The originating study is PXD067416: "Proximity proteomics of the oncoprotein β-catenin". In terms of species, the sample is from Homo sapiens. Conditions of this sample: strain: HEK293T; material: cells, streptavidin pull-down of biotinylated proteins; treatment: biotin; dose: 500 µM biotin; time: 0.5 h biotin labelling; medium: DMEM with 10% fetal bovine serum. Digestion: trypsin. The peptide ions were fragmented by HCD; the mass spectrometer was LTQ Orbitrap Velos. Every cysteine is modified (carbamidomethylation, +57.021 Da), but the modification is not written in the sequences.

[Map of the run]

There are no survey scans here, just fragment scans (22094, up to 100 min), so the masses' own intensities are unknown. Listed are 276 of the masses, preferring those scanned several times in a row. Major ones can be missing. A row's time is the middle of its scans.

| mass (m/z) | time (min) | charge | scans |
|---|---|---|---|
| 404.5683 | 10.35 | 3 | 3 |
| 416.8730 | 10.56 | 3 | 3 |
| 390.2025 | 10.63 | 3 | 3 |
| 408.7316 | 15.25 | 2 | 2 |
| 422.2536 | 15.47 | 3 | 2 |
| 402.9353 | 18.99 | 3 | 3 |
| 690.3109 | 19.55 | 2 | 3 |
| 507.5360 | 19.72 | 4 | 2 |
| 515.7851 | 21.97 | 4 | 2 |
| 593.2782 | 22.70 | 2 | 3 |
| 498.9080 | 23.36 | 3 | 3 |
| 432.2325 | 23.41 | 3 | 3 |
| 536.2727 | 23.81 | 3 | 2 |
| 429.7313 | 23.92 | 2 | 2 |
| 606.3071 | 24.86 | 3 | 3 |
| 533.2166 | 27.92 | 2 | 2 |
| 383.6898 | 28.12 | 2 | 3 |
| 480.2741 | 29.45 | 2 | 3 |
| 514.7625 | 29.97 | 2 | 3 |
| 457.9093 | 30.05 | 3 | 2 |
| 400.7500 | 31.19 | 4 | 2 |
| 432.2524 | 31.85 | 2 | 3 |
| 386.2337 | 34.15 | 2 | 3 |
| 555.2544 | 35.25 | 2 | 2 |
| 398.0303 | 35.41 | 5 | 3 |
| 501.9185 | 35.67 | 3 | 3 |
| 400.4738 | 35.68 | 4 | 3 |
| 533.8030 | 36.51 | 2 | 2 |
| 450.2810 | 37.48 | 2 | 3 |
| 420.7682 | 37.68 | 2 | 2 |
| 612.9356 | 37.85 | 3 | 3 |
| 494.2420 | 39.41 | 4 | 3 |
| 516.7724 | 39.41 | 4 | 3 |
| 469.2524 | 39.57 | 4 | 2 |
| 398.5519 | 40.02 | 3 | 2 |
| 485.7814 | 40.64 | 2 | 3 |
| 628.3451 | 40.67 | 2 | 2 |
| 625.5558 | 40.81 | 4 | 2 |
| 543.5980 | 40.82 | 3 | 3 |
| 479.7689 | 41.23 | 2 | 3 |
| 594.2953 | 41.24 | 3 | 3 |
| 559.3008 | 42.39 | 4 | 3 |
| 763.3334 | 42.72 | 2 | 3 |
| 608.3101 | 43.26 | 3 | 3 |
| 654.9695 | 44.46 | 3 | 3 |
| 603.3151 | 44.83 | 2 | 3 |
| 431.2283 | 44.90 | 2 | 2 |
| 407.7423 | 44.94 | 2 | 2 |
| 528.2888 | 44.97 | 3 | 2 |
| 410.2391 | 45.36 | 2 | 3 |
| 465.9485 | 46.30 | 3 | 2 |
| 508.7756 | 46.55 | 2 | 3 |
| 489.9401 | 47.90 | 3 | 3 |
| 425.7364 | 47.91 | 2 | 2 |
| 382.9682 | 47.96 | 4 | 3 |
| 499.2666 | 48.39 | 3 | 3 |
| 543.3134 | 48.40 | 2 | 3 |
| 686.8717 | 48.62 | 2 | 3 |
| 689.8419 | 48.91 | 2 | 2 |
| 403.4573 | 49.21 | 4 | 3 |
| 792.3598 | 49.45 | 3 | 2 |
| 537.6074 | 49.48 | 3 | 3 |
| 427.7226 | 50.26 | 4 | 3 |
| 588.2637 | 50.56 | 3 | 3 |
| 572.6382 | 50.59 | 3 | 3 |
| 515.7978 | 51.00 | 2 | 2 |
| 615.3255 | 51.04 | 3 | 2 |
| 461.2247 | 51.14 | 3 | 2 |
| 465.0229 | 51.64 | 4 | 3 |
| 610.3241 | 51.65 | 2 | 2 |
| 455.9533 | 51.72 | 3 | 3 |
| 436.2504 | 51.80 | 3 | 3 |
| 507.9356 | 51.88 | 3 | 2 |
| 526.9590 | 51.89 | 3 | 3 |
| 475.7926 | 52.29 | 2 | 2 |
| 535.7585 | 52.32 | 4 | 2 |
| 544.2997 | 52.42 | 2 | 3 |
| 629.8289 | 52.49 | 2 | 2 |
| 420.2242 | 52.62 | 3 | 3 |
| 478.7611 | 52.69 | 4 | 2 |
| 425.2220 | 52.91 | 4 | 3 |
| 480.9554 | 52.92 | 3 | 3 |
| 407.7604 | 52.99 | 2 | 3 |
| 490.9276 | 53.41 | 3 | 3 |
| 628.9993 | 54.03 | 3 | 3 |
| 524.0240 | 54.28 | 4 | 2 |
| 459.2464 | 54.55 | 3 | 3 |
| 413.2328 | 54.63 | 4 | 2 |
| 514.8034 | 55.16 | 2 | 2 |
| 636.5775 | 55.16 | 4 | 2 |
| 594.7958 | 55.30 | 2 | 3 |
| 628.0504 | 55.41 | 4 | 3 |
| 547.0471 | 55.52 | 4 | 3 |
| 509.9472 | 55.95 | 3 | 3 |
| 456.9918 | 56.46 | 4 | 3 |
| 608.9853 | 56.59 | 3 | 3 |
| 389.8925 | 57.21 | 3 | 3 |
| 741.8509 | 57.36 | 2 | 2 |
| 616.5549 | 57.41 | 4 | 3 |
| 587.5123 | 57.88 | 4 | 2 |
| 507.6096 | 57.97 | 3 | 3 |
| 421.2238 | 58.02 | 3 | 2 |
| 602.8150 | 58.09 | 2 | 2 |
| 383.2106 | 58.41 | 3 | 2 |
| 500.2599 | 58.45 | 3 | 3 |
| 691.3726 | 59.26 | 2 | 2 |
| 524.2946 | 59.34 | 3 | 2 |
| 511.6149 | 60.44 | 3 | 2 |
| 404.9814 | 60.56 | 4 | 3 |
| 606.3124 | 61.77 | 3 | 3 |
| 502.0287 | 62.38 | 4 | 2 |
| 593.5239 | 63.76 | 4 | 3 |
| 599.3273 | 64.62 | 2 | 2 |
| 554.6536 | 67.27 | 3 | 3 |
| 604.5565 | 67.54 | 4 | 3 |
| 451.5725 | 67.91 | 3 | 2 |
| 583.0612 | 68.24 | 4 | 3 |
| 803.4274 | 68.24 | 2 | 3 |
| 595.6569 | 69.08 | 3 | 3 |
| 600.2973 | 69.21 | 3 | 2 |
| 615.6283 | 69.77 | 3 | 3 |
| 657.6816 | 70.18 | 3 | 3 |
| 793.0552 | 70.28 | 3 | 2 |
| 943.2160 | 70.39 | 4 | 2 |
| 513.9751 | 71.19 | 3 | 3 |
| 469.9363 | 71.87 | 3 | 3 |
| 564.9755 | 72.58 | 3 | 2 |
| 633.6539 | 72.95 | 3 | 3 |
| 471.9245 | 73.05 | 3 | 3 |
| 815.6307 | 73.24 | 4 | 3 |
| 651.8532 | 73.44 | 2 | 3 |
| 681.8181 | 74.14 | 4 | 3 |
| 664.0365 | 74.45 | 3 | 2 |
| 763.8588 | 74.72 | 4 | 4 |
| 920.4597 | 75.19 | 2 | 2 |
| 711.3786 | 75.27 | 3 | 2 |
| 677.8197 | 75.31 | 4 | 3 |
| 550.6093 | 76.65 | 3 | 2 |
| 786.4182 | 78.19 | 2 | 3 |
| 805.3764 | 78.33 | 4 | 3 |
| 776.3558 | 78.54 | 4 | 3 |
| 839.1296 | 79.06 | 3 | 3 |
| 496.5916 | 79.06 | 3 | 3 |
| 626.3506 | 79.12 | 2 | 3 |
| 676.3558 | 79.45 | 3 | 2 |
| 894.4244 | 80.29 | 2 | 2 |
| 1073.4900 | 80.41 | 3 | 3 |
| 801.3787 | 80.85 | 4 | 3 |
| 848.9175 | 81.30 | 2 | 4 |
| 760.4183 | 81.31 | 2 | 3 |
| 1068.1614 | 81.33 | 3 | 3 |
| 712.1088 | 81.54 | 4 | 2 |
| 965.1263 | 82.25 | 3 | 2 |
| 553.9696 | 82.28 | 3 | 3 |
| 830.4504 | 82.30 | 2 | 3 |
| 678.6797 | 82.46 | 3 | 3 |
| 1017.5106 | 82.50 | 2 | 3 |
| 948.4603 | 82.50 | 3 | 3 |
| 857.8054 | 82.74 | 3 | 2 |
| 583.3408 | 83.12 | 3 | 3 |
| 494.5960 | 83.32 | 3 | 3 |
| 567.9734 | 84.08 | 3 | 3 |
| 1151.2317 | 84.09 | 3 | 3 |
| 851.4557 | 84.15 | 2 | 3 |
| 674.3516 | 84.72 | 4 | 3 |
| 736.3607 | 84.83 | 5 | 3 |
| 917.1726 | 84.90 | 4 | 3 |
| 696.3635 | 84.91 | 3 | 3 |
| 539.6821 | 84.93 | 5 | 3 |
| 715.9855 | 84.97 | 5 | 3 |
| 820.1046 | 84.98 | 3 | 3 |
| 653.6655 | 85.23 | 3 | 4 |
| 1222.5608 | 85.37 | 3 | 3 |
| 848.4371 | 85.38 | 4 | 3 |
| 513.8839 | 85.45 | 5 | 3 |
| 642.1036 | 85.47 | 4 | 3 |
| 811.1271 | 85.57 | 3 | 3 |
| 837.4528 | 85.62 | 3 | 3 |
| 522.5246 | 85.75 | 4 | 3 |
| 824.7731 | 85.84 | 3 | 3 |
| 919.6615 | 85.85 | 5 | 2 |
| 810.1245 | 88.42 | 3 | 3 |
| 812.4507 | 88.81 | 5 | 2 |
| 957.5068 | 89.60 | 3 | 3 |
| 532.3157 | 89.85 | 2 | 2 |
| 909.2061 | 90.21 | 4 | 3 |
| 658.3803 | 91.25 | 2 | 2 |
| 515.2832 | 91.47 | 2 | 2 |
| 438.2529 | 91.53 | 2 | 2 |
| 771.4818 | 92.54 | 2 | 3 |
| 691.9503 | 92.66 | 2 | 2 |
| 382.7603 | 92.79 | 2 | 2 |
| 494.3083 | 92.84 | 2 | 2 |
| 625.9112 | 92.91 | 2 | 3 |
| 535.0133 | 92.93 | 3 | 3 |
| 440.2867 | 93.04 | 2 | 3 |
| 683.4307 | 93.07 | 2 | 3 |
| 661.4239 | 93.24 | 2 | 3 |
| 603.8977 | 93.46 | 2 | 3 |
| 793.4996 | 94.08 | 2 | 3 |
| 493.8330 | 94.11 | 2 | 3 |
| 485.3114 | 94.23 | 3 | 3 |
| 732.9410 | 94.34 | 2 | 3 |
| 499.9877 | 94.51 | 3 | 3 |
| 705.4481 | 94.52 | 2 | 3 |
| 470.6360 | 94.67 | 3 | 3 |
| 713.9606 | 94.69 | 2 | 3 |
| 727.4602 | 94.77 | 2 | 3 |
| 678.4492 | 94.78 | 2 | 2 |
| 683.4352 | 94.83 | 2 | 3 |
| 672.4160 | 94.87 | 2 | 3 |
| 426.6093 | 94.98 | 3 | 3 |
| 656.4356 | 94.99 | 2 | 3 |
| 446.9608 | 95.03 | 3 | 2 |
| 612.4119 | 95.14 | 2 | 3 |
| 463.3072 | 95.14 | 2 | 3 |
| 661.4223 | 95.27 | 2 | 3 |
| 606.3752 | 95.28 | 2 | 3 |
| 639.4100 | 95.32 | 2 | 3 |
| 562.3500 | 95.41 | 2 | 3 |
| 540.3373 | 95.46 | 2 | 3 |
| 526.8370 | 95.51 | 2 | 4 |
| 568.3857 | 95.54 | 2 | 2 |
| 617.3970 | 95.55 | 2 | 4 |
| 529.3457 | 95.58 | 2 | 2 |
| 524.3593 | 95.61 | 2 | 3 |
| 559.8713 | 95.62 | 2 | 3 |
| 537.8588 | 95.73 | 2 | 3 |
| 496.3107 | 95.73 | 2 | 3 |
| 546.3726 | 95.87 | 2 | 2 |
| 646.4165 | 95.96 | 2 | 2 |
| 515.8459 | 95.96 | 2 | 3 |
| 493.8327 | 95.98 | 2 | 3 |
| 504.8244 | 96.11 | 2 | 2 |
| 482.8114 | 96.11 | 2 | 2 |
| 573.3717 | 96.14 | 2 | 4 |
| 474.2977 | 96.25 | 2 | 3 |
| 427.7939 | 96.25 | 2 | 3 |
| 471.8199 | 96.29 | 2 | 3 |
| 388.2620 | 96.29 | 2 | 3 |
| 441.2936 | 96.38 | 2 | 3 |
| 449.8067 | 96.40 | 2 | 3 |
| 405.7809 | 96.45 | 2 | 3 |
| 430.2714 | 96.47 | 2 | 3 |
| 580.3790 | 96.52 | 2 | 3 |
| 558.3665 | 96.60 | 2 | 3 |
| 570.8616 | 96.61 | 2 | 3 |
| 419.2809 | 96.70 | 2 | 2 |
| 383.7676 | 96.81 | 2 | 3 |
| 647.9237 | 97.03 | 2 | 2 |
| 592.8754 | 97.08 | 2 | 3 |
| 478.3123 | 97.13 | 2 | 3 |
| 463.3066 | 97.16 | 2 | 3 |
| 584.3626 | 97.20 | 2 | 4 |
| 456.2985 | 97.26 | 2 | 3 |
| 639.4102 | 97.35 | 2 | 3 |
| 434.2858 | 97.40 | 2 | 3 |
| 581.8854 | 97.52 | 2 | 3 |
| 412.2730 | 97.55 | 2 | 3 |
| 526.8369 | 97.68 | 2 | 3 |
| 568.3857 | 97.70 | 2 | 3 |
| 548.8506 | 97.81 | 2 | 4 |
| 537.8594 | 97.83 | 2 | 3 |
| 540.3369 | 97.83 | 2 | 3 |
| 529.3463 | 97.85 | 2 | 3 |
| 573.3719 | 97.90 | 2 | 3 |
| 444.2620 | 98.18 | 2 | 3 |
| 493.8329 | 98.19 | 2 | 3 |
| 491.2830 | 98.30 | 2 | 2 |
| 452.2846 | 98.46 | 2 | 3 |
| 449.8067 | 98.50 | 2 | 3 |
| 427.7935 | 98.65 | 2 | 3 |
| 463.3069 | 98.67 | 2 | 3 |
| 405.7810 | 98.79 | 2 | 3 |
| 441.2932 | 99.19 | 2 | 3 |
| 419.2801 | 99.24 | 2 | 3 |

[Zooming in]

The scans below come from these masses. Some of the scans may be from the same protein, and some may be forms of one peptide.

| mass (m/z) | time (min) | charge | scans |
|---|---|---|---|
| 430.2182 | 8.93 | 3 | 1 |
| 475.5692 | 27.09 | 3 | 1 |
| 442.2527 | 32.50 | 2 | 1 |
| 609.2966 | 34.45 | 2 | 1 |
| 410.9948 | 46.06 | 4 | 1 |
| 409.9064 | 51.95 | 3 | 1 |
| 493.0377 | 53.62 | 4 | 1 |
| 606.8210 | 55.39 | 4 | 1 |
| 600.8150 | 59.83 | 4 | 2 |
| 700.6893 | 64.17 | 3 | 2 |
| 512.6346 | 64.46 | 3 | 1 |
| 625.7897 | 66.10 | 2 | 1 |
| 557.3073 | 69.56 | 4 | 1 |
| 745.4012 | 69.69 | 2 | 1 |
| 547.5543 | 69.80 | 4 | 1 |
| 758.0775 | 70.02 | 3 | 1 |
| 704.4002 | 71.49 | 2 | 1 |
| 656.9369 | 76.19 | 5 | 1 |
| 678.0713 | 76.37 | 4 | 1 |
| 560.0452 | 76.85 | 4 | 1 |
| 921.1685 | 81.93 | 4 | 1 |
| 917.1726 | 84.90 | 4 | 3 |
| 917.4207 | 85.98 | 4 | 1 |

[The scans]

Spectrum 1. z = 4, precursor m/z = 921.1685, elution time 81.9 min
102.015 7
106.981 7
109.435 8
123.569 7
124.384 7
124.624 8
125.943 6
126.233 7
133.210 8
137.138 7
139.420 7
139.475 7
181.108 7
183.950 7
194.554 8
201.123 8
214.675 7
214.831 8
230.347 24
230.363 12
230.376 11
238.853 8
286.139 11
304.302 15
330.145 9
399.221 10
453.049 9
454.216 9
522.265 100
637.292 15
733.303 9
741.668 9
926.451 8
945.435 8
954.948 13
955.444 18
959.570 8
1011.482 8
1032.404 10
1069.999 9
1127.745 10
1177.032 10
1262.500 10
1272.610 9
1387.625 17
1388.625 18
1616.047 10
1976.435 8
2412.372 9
Best hit: TEPM[Oxidation]AWNETADLGLDIGAQGEPLGYRQDDPSYR (prob. 55%)
From: Catenin beta-1 (CTNNB1, P35222), if the peptide is right
Marked peaks: y4 (522.27), y5 (637.29), y16^2 (926.45), y17^2 (954.95), y18^2 (1011.48), b11 (1262.50), DLG internal (286.14), DLGL internal (399.22), y17^2 isotope (955.44)

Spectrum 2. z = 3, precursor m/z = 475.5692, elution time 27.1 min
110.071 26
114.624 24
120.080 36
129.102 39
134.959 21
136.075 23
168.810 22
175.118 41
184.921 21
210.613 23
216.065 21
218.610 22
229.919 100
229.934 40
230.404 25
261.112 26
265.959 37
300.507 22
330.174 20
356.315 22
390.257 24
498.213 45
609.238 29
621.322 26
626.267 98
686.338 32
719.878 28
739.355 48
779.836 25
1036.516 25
Best hit: SQKENVLQYCR (prob. 90%)
From: Proliferation marker protein Ki-67 (MKI67, P46013)
Marked peaks: y1 (175.12), y3 (498.21), y4 (626.27), y5 (739.36), b6 (686.34), y4-NH3 (609.24), imm Y (136.08)

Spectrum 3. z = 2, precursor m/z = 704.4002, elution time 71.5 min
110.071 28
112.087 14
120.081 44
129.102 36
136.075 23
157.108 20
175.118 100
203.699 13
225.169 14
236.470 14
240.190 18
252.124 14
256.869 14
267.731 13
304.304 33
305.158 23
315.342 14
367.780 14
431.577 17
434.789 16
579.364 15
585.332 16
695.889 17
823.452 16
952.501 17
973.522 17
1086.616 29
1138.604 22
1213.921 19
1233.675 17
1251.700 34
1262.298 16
Best hit: RLSVELTSSLFR (prob. 99%)
From: Catenin beta-1 (CTNNB1, P35222)
Marked peaks: y1 (175.12), y7 (823.45), y8 (952.50), y10 (1138.60), y11 (1251.70), b5 (585.33), b9 (973.52), b10 (1086.62), b11 (1233.68), y1-H2O (157.11), y2-NH3 (305.16), parent-NH3^2 (695.89), imm R-NH3 (112.09), imm F (120.08)

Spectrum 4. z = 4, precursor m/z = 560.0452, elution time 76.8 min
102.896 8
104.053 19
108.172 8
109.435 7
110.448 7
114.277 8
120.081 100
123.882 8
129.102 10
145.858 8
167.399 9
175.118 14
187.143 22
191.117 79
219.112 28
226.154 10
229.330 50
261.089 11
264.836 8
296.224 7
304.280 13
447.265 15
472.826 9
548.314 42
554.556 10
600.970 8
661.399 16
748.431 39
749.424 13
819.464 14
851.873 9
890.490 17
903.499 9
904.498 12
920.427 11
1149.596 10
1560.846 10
Best hit: AFMESPKQILDSAASLTGSKR (prob. 90%)
From: Proliferation marker protein Ki-67 (MKI67, P46013)
Marked peaks: y1 (175.12), y4 (447.27), y5 (548.31), y6 (661.40), y7 (748.43), y8 (819.46), y9 (890.49), b2 (219.11), a2 (191.12), PK internal (226.15), ME internal (261.09), imm M (104.05), imm F (120.08)

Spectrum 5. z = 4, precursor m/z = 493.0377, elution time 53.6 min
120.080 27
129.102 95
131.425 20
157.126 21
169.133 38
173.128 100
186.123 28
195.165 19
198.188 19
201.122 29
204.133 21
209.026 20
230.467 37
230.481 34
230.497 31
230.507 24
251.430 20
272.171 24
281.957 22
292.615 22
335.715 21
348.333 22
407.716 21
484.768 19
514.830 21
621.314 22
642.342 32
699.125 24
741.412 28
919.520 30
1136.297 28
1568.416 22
Best hit: VGVKEEVLPVGKLTQTSGK (prob. 90%)
From: Proliferation marker protein Ki-67 (MKI67, P46013)
Marked peaks: y2 (204.13), y6 (621.31), y9 (919.52), b6 (642.34), b7 (741.41), y2-H2O (186.12), a2 (129.10)

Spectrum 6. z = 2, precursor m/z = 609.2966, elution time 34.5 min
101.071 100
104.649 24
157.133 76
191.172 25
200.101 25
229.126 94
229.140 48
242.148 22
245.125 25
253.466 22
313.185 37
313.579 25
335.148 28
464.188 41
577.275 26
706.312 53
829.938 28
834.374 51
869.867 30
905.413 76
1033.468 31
Best hit: ALQAQEIECR (prob. 90%)
From: Procollagen galactosyltransferase 1 (COLGALT1, Q8NBJ5)
Marked peaks: y2 (335.15), y3 (464.19), y4 (577.28), y5 (706.31), y6 (834.37), y7 (905.41), y8 (1033.47), b3 (313.19), a2 (157.13), QA internal (200.10), LQ internal (242.15), imm Q (101.07)

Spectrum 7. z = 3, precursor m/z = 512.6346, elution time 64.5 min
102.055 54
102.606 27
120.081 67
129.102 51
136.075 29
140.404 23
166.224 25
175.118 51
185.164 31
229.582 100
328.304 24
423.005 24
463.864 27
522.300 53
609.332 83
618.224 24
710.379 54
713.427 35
Best hit: KRLSVELTSSLFR (prob. 90%)
From: Catenin beta-1 (CTNNB1, P35222)
Marked peaks: y1 (175.12), y4 (522.30), y5 (609.33), y6 (710.38), b6 (713.43), imm E (102.06), imm F (120.08)

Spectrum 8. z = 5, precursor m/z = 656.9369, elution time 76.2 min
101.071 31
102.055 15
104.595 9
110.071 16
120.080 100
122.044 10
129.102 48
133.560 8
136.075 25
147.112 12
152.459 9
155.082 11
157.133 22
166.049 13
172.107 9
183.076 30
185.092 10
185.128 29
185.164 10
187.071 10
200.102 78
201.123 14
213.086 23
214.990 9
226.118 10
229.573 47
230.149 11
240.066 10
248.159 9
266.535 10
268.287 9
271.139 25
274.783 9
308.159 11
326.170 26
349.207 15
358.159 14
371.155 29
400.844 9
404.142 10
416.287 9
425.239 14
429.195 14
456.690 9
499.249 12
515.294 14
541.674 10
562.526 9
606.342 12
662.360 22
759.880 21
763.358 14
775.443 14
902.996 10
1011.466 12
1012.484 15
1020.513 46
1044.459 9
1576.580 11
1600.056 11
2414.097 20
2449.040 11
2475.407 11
Best hit: AQALEDLAGFKELFQTPGTDKPTTDEKTTK (prob. 90%)
From: Proliferation marker protein Ki-67 (MKI67, P46013)
Marked peaks: y1 (147.11), y2 (248.16), y3 (349.21), y5 (606.34), y9 (1020.51), y14^2 (759.88), b2 (200.10), b3 (271.14), y1-H2O (129.10), y2-H2O (230.15), b2-NH3 (183.08), a2 (172.11), LED internal (358.16), PGTD internal (371.16), ALED internal (429.20), PGTDK internal (499.25), imm Q (101.07), imm E (102.06), imm F (120.08)

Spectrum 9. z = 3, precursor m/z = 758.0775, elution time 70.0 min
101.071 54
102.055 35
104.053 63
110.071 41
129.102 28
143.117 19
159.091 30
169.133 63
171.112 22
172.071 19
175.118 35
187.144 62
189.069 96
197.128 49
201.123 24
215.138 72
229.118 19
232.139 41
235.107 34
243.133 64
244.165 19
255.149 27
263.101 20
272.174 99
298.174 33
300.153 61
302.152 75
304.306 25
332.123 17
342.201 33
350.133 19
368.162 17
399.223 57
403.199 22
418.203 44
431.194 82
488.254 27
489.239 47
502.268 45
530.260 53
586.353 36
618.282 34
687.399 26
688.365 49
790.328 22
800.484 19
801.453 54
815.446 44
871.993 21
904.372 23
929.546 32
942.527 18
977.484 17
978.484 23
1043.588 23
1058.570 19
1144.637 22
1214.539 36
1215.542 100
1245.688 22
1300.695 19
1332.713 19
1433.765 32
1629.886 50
Best hit: MGLEVIPVTSTTNKITVQQGR (prob. 99%)
From: a variant or close relative of Pre-mRNA 3'-end-processing factor FIP1 (FIP1L1, Q6UN15)
Marked peaks: y1 (175.12), y2 (232.14), y4 (488.25), y6 (688.37), y7 (801.45), y8 (929.55), y9 (1043.59), y10 (1144.64), y11 (1245.69), y12 (1332.71), y13 (1433.77), y15 (1629.89), y15^2 (815.45), y16^2 (871.99), b2 (189.07), b3 (302.15), b4 (431.19), b5 (530.26), a4 (403.20), a5 (502.27), PVT internal (298.17), GLE internal (300.15), LEV internal (342.20), GLEV internal (399.22), imm Q (101.07), imm E (102.06), imm M (104.05)

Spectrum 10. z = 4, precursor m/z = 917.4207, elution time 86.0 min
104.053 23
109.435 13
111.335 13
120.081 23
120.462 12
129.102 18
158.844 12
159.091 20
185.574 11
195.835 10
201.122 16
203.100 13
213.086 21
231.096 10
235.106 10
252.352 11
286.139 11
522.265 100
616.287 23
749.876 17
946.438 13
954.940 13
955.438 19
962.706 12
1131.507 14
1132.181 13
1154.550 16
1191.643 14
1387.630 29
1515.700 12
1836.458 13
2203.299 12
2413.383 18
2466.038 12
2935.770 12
Best hit: TEPMAWNETADLGLDIGAQGEPLGYRQDDPSYR via the M+1 peak (prob. 20%) or TEPMAWNETADLGLDIGAQGEPLGYRQ[Deamidated]DDPSYR (prob. 20%) or TEPMAWNETADLGLDIGAQ[Deamidated]GEPLGYRQDDPSYR (prob. 15%)
From: Catenin beta-1 (CTNNB1, P35222), if the peptide is right
Marked peaks under the best match: y4 (522.27), y17^2 (954.94), b2 (231.10), y17-NH3^2 (946.44), b2-H2O (213.09), a2 (203.10), DLG internal (286.14), imm M (104.05), imm W (159.09), y17^2 isotope (955.44)

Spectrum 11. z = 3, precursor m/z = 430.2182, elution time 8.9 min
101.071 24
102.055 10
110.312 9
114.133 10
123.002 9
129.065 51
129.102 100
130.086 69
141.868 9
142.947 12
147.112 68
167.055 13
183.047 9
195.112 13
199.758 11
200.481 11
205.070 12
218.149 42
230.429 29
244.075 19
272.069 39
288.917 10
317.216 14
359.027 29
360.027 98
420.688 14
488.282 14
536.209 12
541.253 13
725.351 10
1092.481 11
Best hit: QCIRENGNVAK (prob. 90%)
From: Proliferation marker protein Ki-67 (MKI67, P46013)
Marked peaks: y1 (147.11), y2 (218.15), y3 (317.22), y5 (488.28), y1-H2O (129.10), y1-NH3 (130.09), b2-NH3 (272.07), b4-NH3 (541.25), b7-H2O^2 (420.69), a1 (101.07), imm E (102.06)

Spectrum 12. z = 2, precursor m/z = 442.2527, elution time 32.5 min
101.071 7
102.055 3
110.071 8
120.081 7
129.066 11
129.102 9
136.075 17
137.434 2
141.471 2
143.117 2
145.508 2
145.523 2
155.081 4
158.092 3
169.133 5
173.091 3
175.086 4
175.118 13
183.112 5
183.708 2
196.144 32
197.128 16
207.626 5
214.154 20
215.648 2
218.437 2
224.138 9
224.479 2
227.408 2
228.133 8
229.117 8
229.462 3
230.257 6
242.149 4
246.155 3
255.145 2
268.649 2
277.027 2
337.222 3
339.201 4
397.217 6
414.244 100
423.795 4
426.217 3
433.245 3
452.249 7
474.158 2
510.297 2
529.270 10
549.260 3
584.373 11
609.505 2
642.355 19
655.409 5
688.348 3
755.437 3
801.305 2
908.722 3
Best hit: QILDPAAR (prob. 99%)
From: Proliferation marker protein Ki-67 (MKI67, P46013)
Marked peaks: y1 (175.12), y2 (246.16), y4 (414.24), y4^2 (207.63), y5 (529.27), y6 (642.36), y7 (755.44), b2 (242.15), y1-NH3 (158.09), y4-NH3 (397.22), b2-H2O (224.14), b3-H2O (337.22), b4-H2O (452.25), a1 (101.07), a2 (214.15), parent-H2O^2 (433.25), LD internal (229.12)

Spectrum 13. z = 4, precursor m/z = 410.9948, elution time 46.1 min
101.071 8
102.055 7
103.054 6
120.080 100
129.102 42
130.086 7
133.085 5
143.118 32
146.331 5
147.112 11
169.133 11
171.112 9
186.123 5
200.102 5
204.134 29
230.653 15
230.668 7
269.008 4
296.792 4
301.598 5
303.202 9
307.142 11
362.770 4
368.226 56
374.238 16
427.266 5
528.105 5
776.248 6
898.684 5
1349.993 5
Best hit: AQKVEVKEELLAVGK (prob. 90%)
From: Proliferation marker protein Ki-67 (MKI67, P46013)
Marked peaks: y1 (147.11), y2 (204.13), y3 (303.20), y4 (374.24), b2 (200.10), b4 (427.27), y1-H2O (129.10), y1-NH3 (130.09), y2-H2O (186.12), imm Q (101.07), imm E (102.06)

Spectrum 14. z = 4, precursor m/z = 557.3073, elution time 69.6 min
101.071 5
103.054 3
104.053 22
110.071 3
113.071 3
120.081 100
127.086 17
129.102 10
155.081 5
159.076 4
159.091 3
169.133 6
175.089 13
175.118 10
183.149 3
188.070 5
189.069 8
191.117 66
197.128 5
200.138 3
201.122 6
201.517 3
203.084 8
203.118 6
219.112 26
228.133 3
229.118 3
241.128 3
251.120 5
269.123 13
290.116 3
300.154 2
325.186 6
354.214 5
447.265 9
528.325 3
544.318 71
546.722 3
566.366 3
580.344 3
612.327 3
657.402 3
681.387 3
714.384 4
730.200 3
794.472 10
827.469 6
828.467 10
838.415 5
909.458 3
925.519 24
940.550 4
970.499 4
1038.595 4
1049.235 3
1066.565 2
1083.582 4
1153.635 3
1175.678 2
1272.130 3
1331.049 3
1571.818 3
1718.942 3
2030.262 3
Best hit: AFMGTPVQKLDLPGNLPGSKR (prob. 90%)
From: Proliferation marker protein Ki-67 (MKI67, P46013)
Marked peaks: y1 (175.12), y4 (447.27), y5 (544.32), y6 (657.40), y8 (828.47), y9 (925.52), y10 (1038.60), y11 (1153.64), b2 (219.11), a2 (191.12), PG-CO internal (127.09), PG internal (155.08), GT internal (159.08), PV-CO internal (169.13), MG internal (189.07), PV internal (197.13), VQ-CO internal (200.14), LD-CO internal (201.12), VQ internal (228.13), LD internal (229.12), PGN internal (269.12), MGT internal (290.12), PVQ internal (325.19), PVQKL internal (566.37), PVQKLD internal (681.39), imm Q (101.07), imm M (104.05), imm F (120.08)

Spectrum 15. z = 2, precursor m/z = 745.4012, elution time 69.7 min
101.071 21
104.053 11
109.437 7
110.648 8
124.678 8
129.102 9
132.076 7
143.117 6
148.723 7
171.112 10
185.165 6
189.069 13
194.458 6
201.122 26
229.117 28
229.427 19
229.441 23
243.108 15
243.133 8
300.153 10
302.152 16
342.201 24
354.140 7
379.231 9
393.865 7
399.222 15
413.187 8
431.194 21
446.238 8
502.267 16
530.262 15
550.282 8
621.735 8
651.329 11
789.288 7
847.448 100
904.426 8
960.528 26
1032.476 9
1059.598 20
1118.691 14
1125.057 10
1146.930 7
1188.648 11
Compared with scan 9, the neutral mass is about 782.42 Da lighter. Shared peaks include scan 9's b2, b3, b4 and b5. Shifted by that mass: scan 9's y12 to 550.28 (y5 here), y13 to 651.33 (y6 here), y15 to 847.45 (y8 here).
Best hit: MGLEVIPVTSTTNK (prob. 99%)
From: Pre-mRNA 3'-end-processing factor FIP1 (FIP1L1, Q6UN15)
Marked peaks: y5 (550.28), y6 (651.33), y8 (847.45), y9 (960.53), y10 (1059.60), y11 (1188.65), b2 (189.07), b3 (302.15), b4 (431.19), b5 (530.26), y1-H2O (129.10), b4-H2O (413.19), a5 (502.27), GL-CO internal (143.12), GL internal (171.11), VT internal (201.12), EV internal (229.12), LE internal (243.13), GLE internal (300.15), LEV internal (342.20), GLEV internal (399.22), imm M (104.05)

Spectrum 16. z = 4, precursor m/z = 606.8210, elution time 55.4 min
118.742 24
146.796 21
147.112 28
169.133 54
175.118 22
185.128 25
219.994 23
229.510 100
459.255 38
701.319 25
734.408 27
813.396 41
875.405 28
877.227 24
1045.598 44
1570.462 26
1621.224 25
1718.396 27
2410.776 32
Best hit: IACRSPQPDPVGTPTIFKPQSK (prob. 90%)
From: Proliferation marker protein Ki-67 (MKI67, P46013)
Marked peaks: y1 (147.11), y4 (459.26), y6 (734.41), y9 (1045.60), b2 (185.13), b7 (813.40)

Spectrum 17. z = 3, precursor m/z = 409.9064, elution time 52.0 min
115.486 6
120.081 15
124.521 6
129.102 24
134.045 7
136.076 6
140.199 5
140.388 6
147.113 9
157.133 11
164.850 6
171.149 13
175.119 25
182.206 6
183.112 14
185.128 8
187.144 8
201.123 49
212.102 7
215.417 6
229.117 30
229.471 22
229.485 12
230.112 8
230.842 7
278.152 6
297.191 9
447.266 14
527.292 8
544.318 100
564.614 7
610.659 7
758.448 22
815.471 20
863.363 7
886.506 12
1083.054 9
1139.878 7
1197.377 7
Best hit: LDLAGTLPGSKR (prob. 99%)
From: Proliferation marker protein Ki-67 (MKI67, P46013)
Marked peaks: y1 (175.12), y4 (447.27), y5 (544.32), y7 (758.45), y8 (815.47), y9 (886.51), b2 (229.12), a2 (201.12), LA-CO internal (157.13), LA internal (185.13), AGT-H2O internal (212.10), AGT internal (230.11)

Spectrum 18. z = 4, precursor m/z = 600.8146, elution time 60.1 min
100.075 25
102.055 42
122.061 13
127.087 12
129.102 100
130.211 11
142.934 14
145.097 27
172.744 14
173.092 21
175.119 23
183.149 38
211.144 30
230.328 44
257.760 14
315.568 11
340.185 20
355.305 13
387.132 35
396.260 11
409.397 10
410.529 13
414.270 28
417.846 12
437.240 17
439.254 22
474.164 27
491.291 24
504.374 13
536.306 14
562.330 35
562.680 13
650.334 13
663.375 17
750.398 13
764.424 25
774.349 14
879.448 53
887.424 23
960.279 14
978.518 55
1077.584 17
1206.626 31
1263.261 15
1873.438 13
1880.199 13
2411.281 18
Best hit: ATKIPCESPPLEVVDTTASTKR (prob. 99%)
From: Proliferation marker protein Ki-67 (MKI67, P46013)
Marked peaks: y1 (175.12), y4 (491.29), y5 (562.33), y6 (663.38), y7 (764.42), y8 (879.45), y9 (978.52), y10 (1077.58), y11 (1206.63), b2 (173.09), b4 (414.27), b8 (887.42), b4-H2O (396.26), a2 (145.10), PLE internal (340.19), PCE internal (387.13), PPLE internal (437.24), PLEV internal (439.25), PCES internal (474.16), PPLEV internal (536.31), imm E (102.06)

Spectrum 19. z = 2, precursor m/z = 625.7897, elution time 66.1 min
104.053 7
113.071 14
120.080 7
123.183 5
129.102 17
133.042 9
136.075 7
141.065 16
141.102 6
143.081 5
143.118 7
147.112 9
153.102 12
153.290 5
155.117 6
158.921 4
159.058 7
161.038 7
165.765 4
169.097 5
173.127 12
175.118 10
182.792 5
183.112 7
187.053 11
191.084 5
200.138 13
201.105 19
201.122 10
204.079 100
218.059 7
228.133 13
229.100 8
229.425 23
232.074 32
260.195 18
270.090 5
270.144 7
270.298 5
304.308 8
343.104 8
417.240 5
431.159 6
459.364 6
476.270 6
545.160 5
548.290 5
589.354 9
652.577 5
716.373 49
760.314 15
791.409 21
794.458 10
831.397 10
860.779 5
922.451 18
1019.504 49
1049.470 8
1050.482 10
Best hit: CAPMSDLTDLK (prob. 99%)
From: Proliferation marker protein Ki-67 (MKI67, P46013)
Marked peaks: y1 (147.11), y2 (260.20), y4 (476.27), y5 (589.35), y7 (791.41), y8 (922.45), y9 (1019.50), b2 (232.07), y1-H2O (129.10), a1 (133.04), a2 (204.08), PMSD internal (431.16), imm M (104.05)

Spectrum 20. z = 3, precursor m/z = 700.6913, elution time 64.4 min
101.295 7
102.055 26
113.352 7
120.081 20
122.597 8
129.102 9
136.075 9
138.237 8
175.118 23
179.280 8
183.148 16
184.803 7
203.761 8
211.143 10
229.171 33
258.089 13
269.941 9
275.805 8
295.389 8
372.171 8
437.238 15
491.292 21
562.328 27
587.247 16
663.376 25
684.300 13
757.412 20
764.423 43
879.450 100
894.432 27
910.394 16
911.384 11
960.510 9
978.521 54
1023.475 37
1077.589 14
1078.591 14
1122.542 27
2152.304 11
Against scan 18, this peptide measures about 300.18 Da lighter. The peaks in common include that scan's y1, y4, y5, y6, y7, y8, y9 and y10. Moved by the same mass: that scan's b8 to 587.25 (b5 here).
Best hit: IPCESPPLEVVDTTASTKR (prob. 98%)
From: Proliferation marker protein Ki-67 (MKI67, P46013)
Marked peaks: y1 (175.12), y4 (491.29), y5 (562.33), y6 (663.38), y7 (764.42), y8 (879.45), y9 (978.52), y10 (1077.59), y14^2 (757.41), b2 (211.14), b5 (587.25), b6 (684.30), b8 (894.43), b9 (1023.48), b10 (1122.54), y9-H2O (960.51), a2 (183.15), PC internal (258.09), PPLE internal (437.24), imm E (102.06), y10 isotope (1078.59)

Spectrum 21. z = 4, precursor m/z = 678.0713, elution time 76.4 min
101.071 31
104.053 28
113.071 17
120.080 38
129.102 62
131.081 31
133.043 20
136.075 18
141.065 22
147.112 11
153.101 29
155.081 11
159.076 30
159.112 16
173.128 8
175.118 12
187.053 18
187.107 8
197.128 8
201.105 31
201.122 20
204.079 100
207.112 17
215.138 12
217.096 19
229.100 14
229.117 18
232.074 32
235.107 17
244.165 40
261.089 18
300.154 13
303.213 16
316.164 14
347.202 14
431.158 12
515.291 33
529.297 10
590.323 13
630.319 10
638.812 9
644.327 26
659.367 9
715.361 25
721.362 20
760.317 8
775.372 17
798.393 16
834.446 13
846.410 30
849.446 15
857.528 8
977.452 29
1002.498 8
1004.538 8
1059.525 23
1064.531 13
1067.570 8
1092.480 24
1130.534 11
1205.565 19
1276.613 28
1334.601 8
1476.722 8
Best hit: CAPMSDLTDLKSLPDTELMKDTAR via the M+1 peak (prob. 90%)
From: Proliferation marker protein Ki-67 (MKI67, P46013)
Marked peaks: y1 (175.12), y3 (347.20), y5 (590.32), y6 (721.36), y7 (834.45), y9 (1064.53), y11 (1276.61), y11^2 (638.81), y13 (1476.72), b2 (232.07), a1 (133.04), a2 (204.08), PMSD internal (431.16), imm M (104.05)

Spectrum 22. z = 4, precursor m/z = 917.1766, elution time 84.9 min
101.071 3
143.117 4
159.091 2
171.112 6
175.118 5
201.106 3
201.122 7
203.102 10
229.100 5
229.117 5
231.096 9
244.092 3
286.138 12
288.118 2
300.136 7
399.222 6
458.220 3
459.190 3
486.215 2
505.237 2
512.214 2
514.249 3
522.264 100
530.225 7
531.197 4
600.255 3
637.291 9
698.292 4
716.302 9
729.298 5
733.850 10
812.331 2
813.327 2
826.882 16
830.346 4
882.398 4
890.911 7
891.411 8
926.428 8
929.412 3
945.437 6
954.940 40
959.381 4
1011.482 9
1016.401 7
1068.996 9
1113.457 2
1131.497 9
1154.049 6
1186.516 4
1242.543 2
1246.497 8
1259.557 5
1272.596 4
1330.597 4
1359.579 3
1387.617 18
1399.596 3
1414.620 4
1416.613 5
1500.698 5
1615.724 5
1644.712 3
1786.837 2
Best hit: TEPMAWNETADLGLDIGAQGEPLGYRQDDPSYR (prob. 99%)
From: Catenin beta-1 (CTNNB1, P35222)
Marked peaks: y1 (175.12), y4 (522.26), y5 (637.29), y12^2 (733.85), y14^2 (826.88), y15^2 (890.91), y16^2 (926.43), y17^2 (954.94), y18^2 (1011.48), y19^2 (1069.00), y21^2 (1154.05), b2 (231.10), b4 (459.19), b5 (530.23), b6 (716.30), b7 (830.35), b8 (959.38), b11 (1246.50), b12 (1359.58), b13 (1416.61), b15 (1644.71), y4-NH3 (505.24), y15-NH3^2 (882.40), b5-H2O (512.21), b6-H2O (698.29), b7-H2O (812.33), b7-NH3 (813.33), b10-H2O (1113.46), a2 (203.10), LG-CO internal (143.12), LG internal (171.11), PM-CO internal (201.11), DL-CO internal (201.12), PM internal (229.10), DL internal (229.12), NE internal (244.09), DLG internal (286.14), TAD internal (288.12), PMA internal (300.14), DLGL internal (399.22), PMAW internal (486.22), PMAWN internal (600.26), PMAWNE internal (729.30), imm Q (101.07), imm W (159.09), y15^2 isotope (891.41)

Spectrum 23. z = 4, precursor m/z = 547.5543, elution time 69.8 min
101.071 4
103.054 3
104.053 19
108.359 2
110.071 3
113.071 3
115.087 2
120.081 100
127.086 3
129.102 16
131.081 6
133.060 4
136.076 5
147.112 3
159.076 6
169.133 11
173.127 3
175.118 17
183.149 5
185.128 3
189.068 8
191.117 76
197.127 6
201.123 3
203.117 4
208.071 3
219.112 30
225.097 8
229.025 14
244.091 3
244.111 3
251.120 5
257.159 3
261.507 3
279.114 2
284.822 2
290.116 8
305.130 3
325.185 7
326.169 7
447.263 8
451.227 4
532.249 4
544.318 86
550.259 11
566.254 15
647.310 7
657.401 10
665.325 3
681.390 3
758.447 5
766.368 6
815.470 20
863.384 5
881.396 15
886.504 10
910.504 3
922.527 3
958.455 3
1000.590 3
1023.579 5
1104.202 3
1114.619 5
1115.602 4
Relative to scan 17, the neutral mass is about 959.49 Da heavier. Shared peaks include that scan's y1, y4, y5, y7, y8 and y9.
Best hit: AFMGTPVQKLDLAGTLPGSKR (prob. 90%)
From: Proliferation marker protein Ki-67 (MKI67, P46013)
Marked peaks: y1 (175.12), y4 (447.26), y5 (544.32), y6 (657.40), y7 (758.45), y8 (815.47), y9 (886.50), y11 (1114.62), b2 (219.11), a2 (191.12), GT-CO internal (131.08), GT internal (159.08), PV-CO internal (169.13), LA internal (185.13), MG internal (189.07), PV internal (197.13), FM-CO internal (251.12), QK internal (257.16), FM internal (279.11), MGT internal (290.12), PVQ internal (325.19), PVQKLD internal (681.39), imm Q (101.07), imm M (104.05), imm F (120.08)
Likely co-fragmented peptide: SHPLDPIDTVDFER/3 at m/z 547.60, with b2 (225.10), y3 (451.23), b5 (550.26), y4 (566.25), b6 (647.31), y5 (665.33), y6 (766.37), y7 (881.40)

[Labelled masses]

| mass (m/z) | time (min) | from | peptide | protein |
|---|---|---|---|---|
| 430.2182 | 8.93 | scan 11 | QCIRENGNVAK | MKI67 |
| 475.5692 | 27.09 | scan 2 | SQKENVLQYCR | MKI67 |
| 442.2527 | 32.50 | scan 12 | QILDPAAR | MKI67 |
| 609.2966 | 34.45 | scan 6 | ALQAQEIECR | COLGALT1 |
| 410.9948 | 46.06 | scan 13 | AQKVEVKEELLAVGK | MKI67 |
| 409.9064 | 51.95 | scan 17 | LDLAGTLPGSKR | MKI67 |
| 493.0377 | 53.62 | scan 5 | VGVKEEVLPVGKLTQTSGK | MKI67 |
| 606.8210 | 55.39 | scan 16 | IACRSPQPDPVGTPTIFKPQSK | MKI67 |
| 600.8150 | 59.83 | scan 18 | ATKIPCESPPLEVVDTTASTKR | MKI67 |
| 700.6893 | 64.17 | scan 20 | IPCESPPLEVVDTTASTKR | MKI67 |
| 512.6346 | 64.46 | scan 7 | KRLSVELTSSLFR | CTNNB1 |
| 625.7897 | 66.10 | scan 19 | CAPMSDLTDLK | MKI67 |
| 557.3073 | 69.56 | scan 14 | AFMGTPVQKLDLPGNLPGSKR | MKI67 |
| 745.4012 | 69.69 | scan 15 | MGLEVIPVTSTTNK | FIP1L1 |
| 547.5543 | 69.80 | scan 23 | AFMGTPVQKLDLAGTLPGSKR | MKI67 |
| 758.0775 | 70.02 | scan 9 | MGLEVIPVTSTTNKITVQQGR | a variant or close relative of FIP1L1 |
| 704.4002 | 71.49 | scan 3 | RLSVELTSSLFR | CTNNB1 |
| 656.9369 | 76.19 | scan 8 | AQALEDLAGFKELFQTPGTDKPTTDEKTTK | MKI67 |
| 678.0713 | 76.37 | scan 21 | CAPMSDLTDLKSLPDTELMKDTAR via the M+1 peak | MKI67 |
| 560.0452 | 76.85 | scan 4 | AFMESPKQILDSAASLTGSKR | MKI67 |
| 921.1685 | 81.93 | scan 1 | TEPM[Oxidation]AWNETADLGLDIGAQGEPLGYRQDDPSYR (uncertain) | CTNNB1, if the peptide is right |
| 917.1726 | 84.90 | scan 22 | TEPMAWNETADLGLDIGAQGEPLGYRQDDPSYR | CTNNB1 |
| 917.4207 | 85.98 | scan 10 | TEPMAWNETADLGLDIGAQGEPLGYRQDDPSYR via the M+1 peak (only a guess) | CTNNB1, if the peptide is right |

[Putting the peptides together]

- Scans 2, 4, 5, 8, 11, 12, 13, 14, 16, 17, 18, 19, 20, 21 and 23: 15 peptides of Proliferation marker protein Ki-67 (MKI67, P46013). These scans cover residues 252-262, 833-843, 958-981, 1074-1081, 1189-1209, 1675-1695, 2006-2024, 2219-2240, 2281-2301, 2310-2339, 2701-2722 and 2846-2860 of its 3256 residues.
- Scans 3, 7 and 22: 3 peptides of Catenin beta-1 (CTNNB1, P35222). These scans cover residues 672-717 of its 781 residues. Scans 1 and 10 may belong here too.
- Scans 9 and 15: 2 peptides of Pre-mRNA 3'-end-processing factor FIP1 (FIP1L1, Q6UN15) or of its close relatives.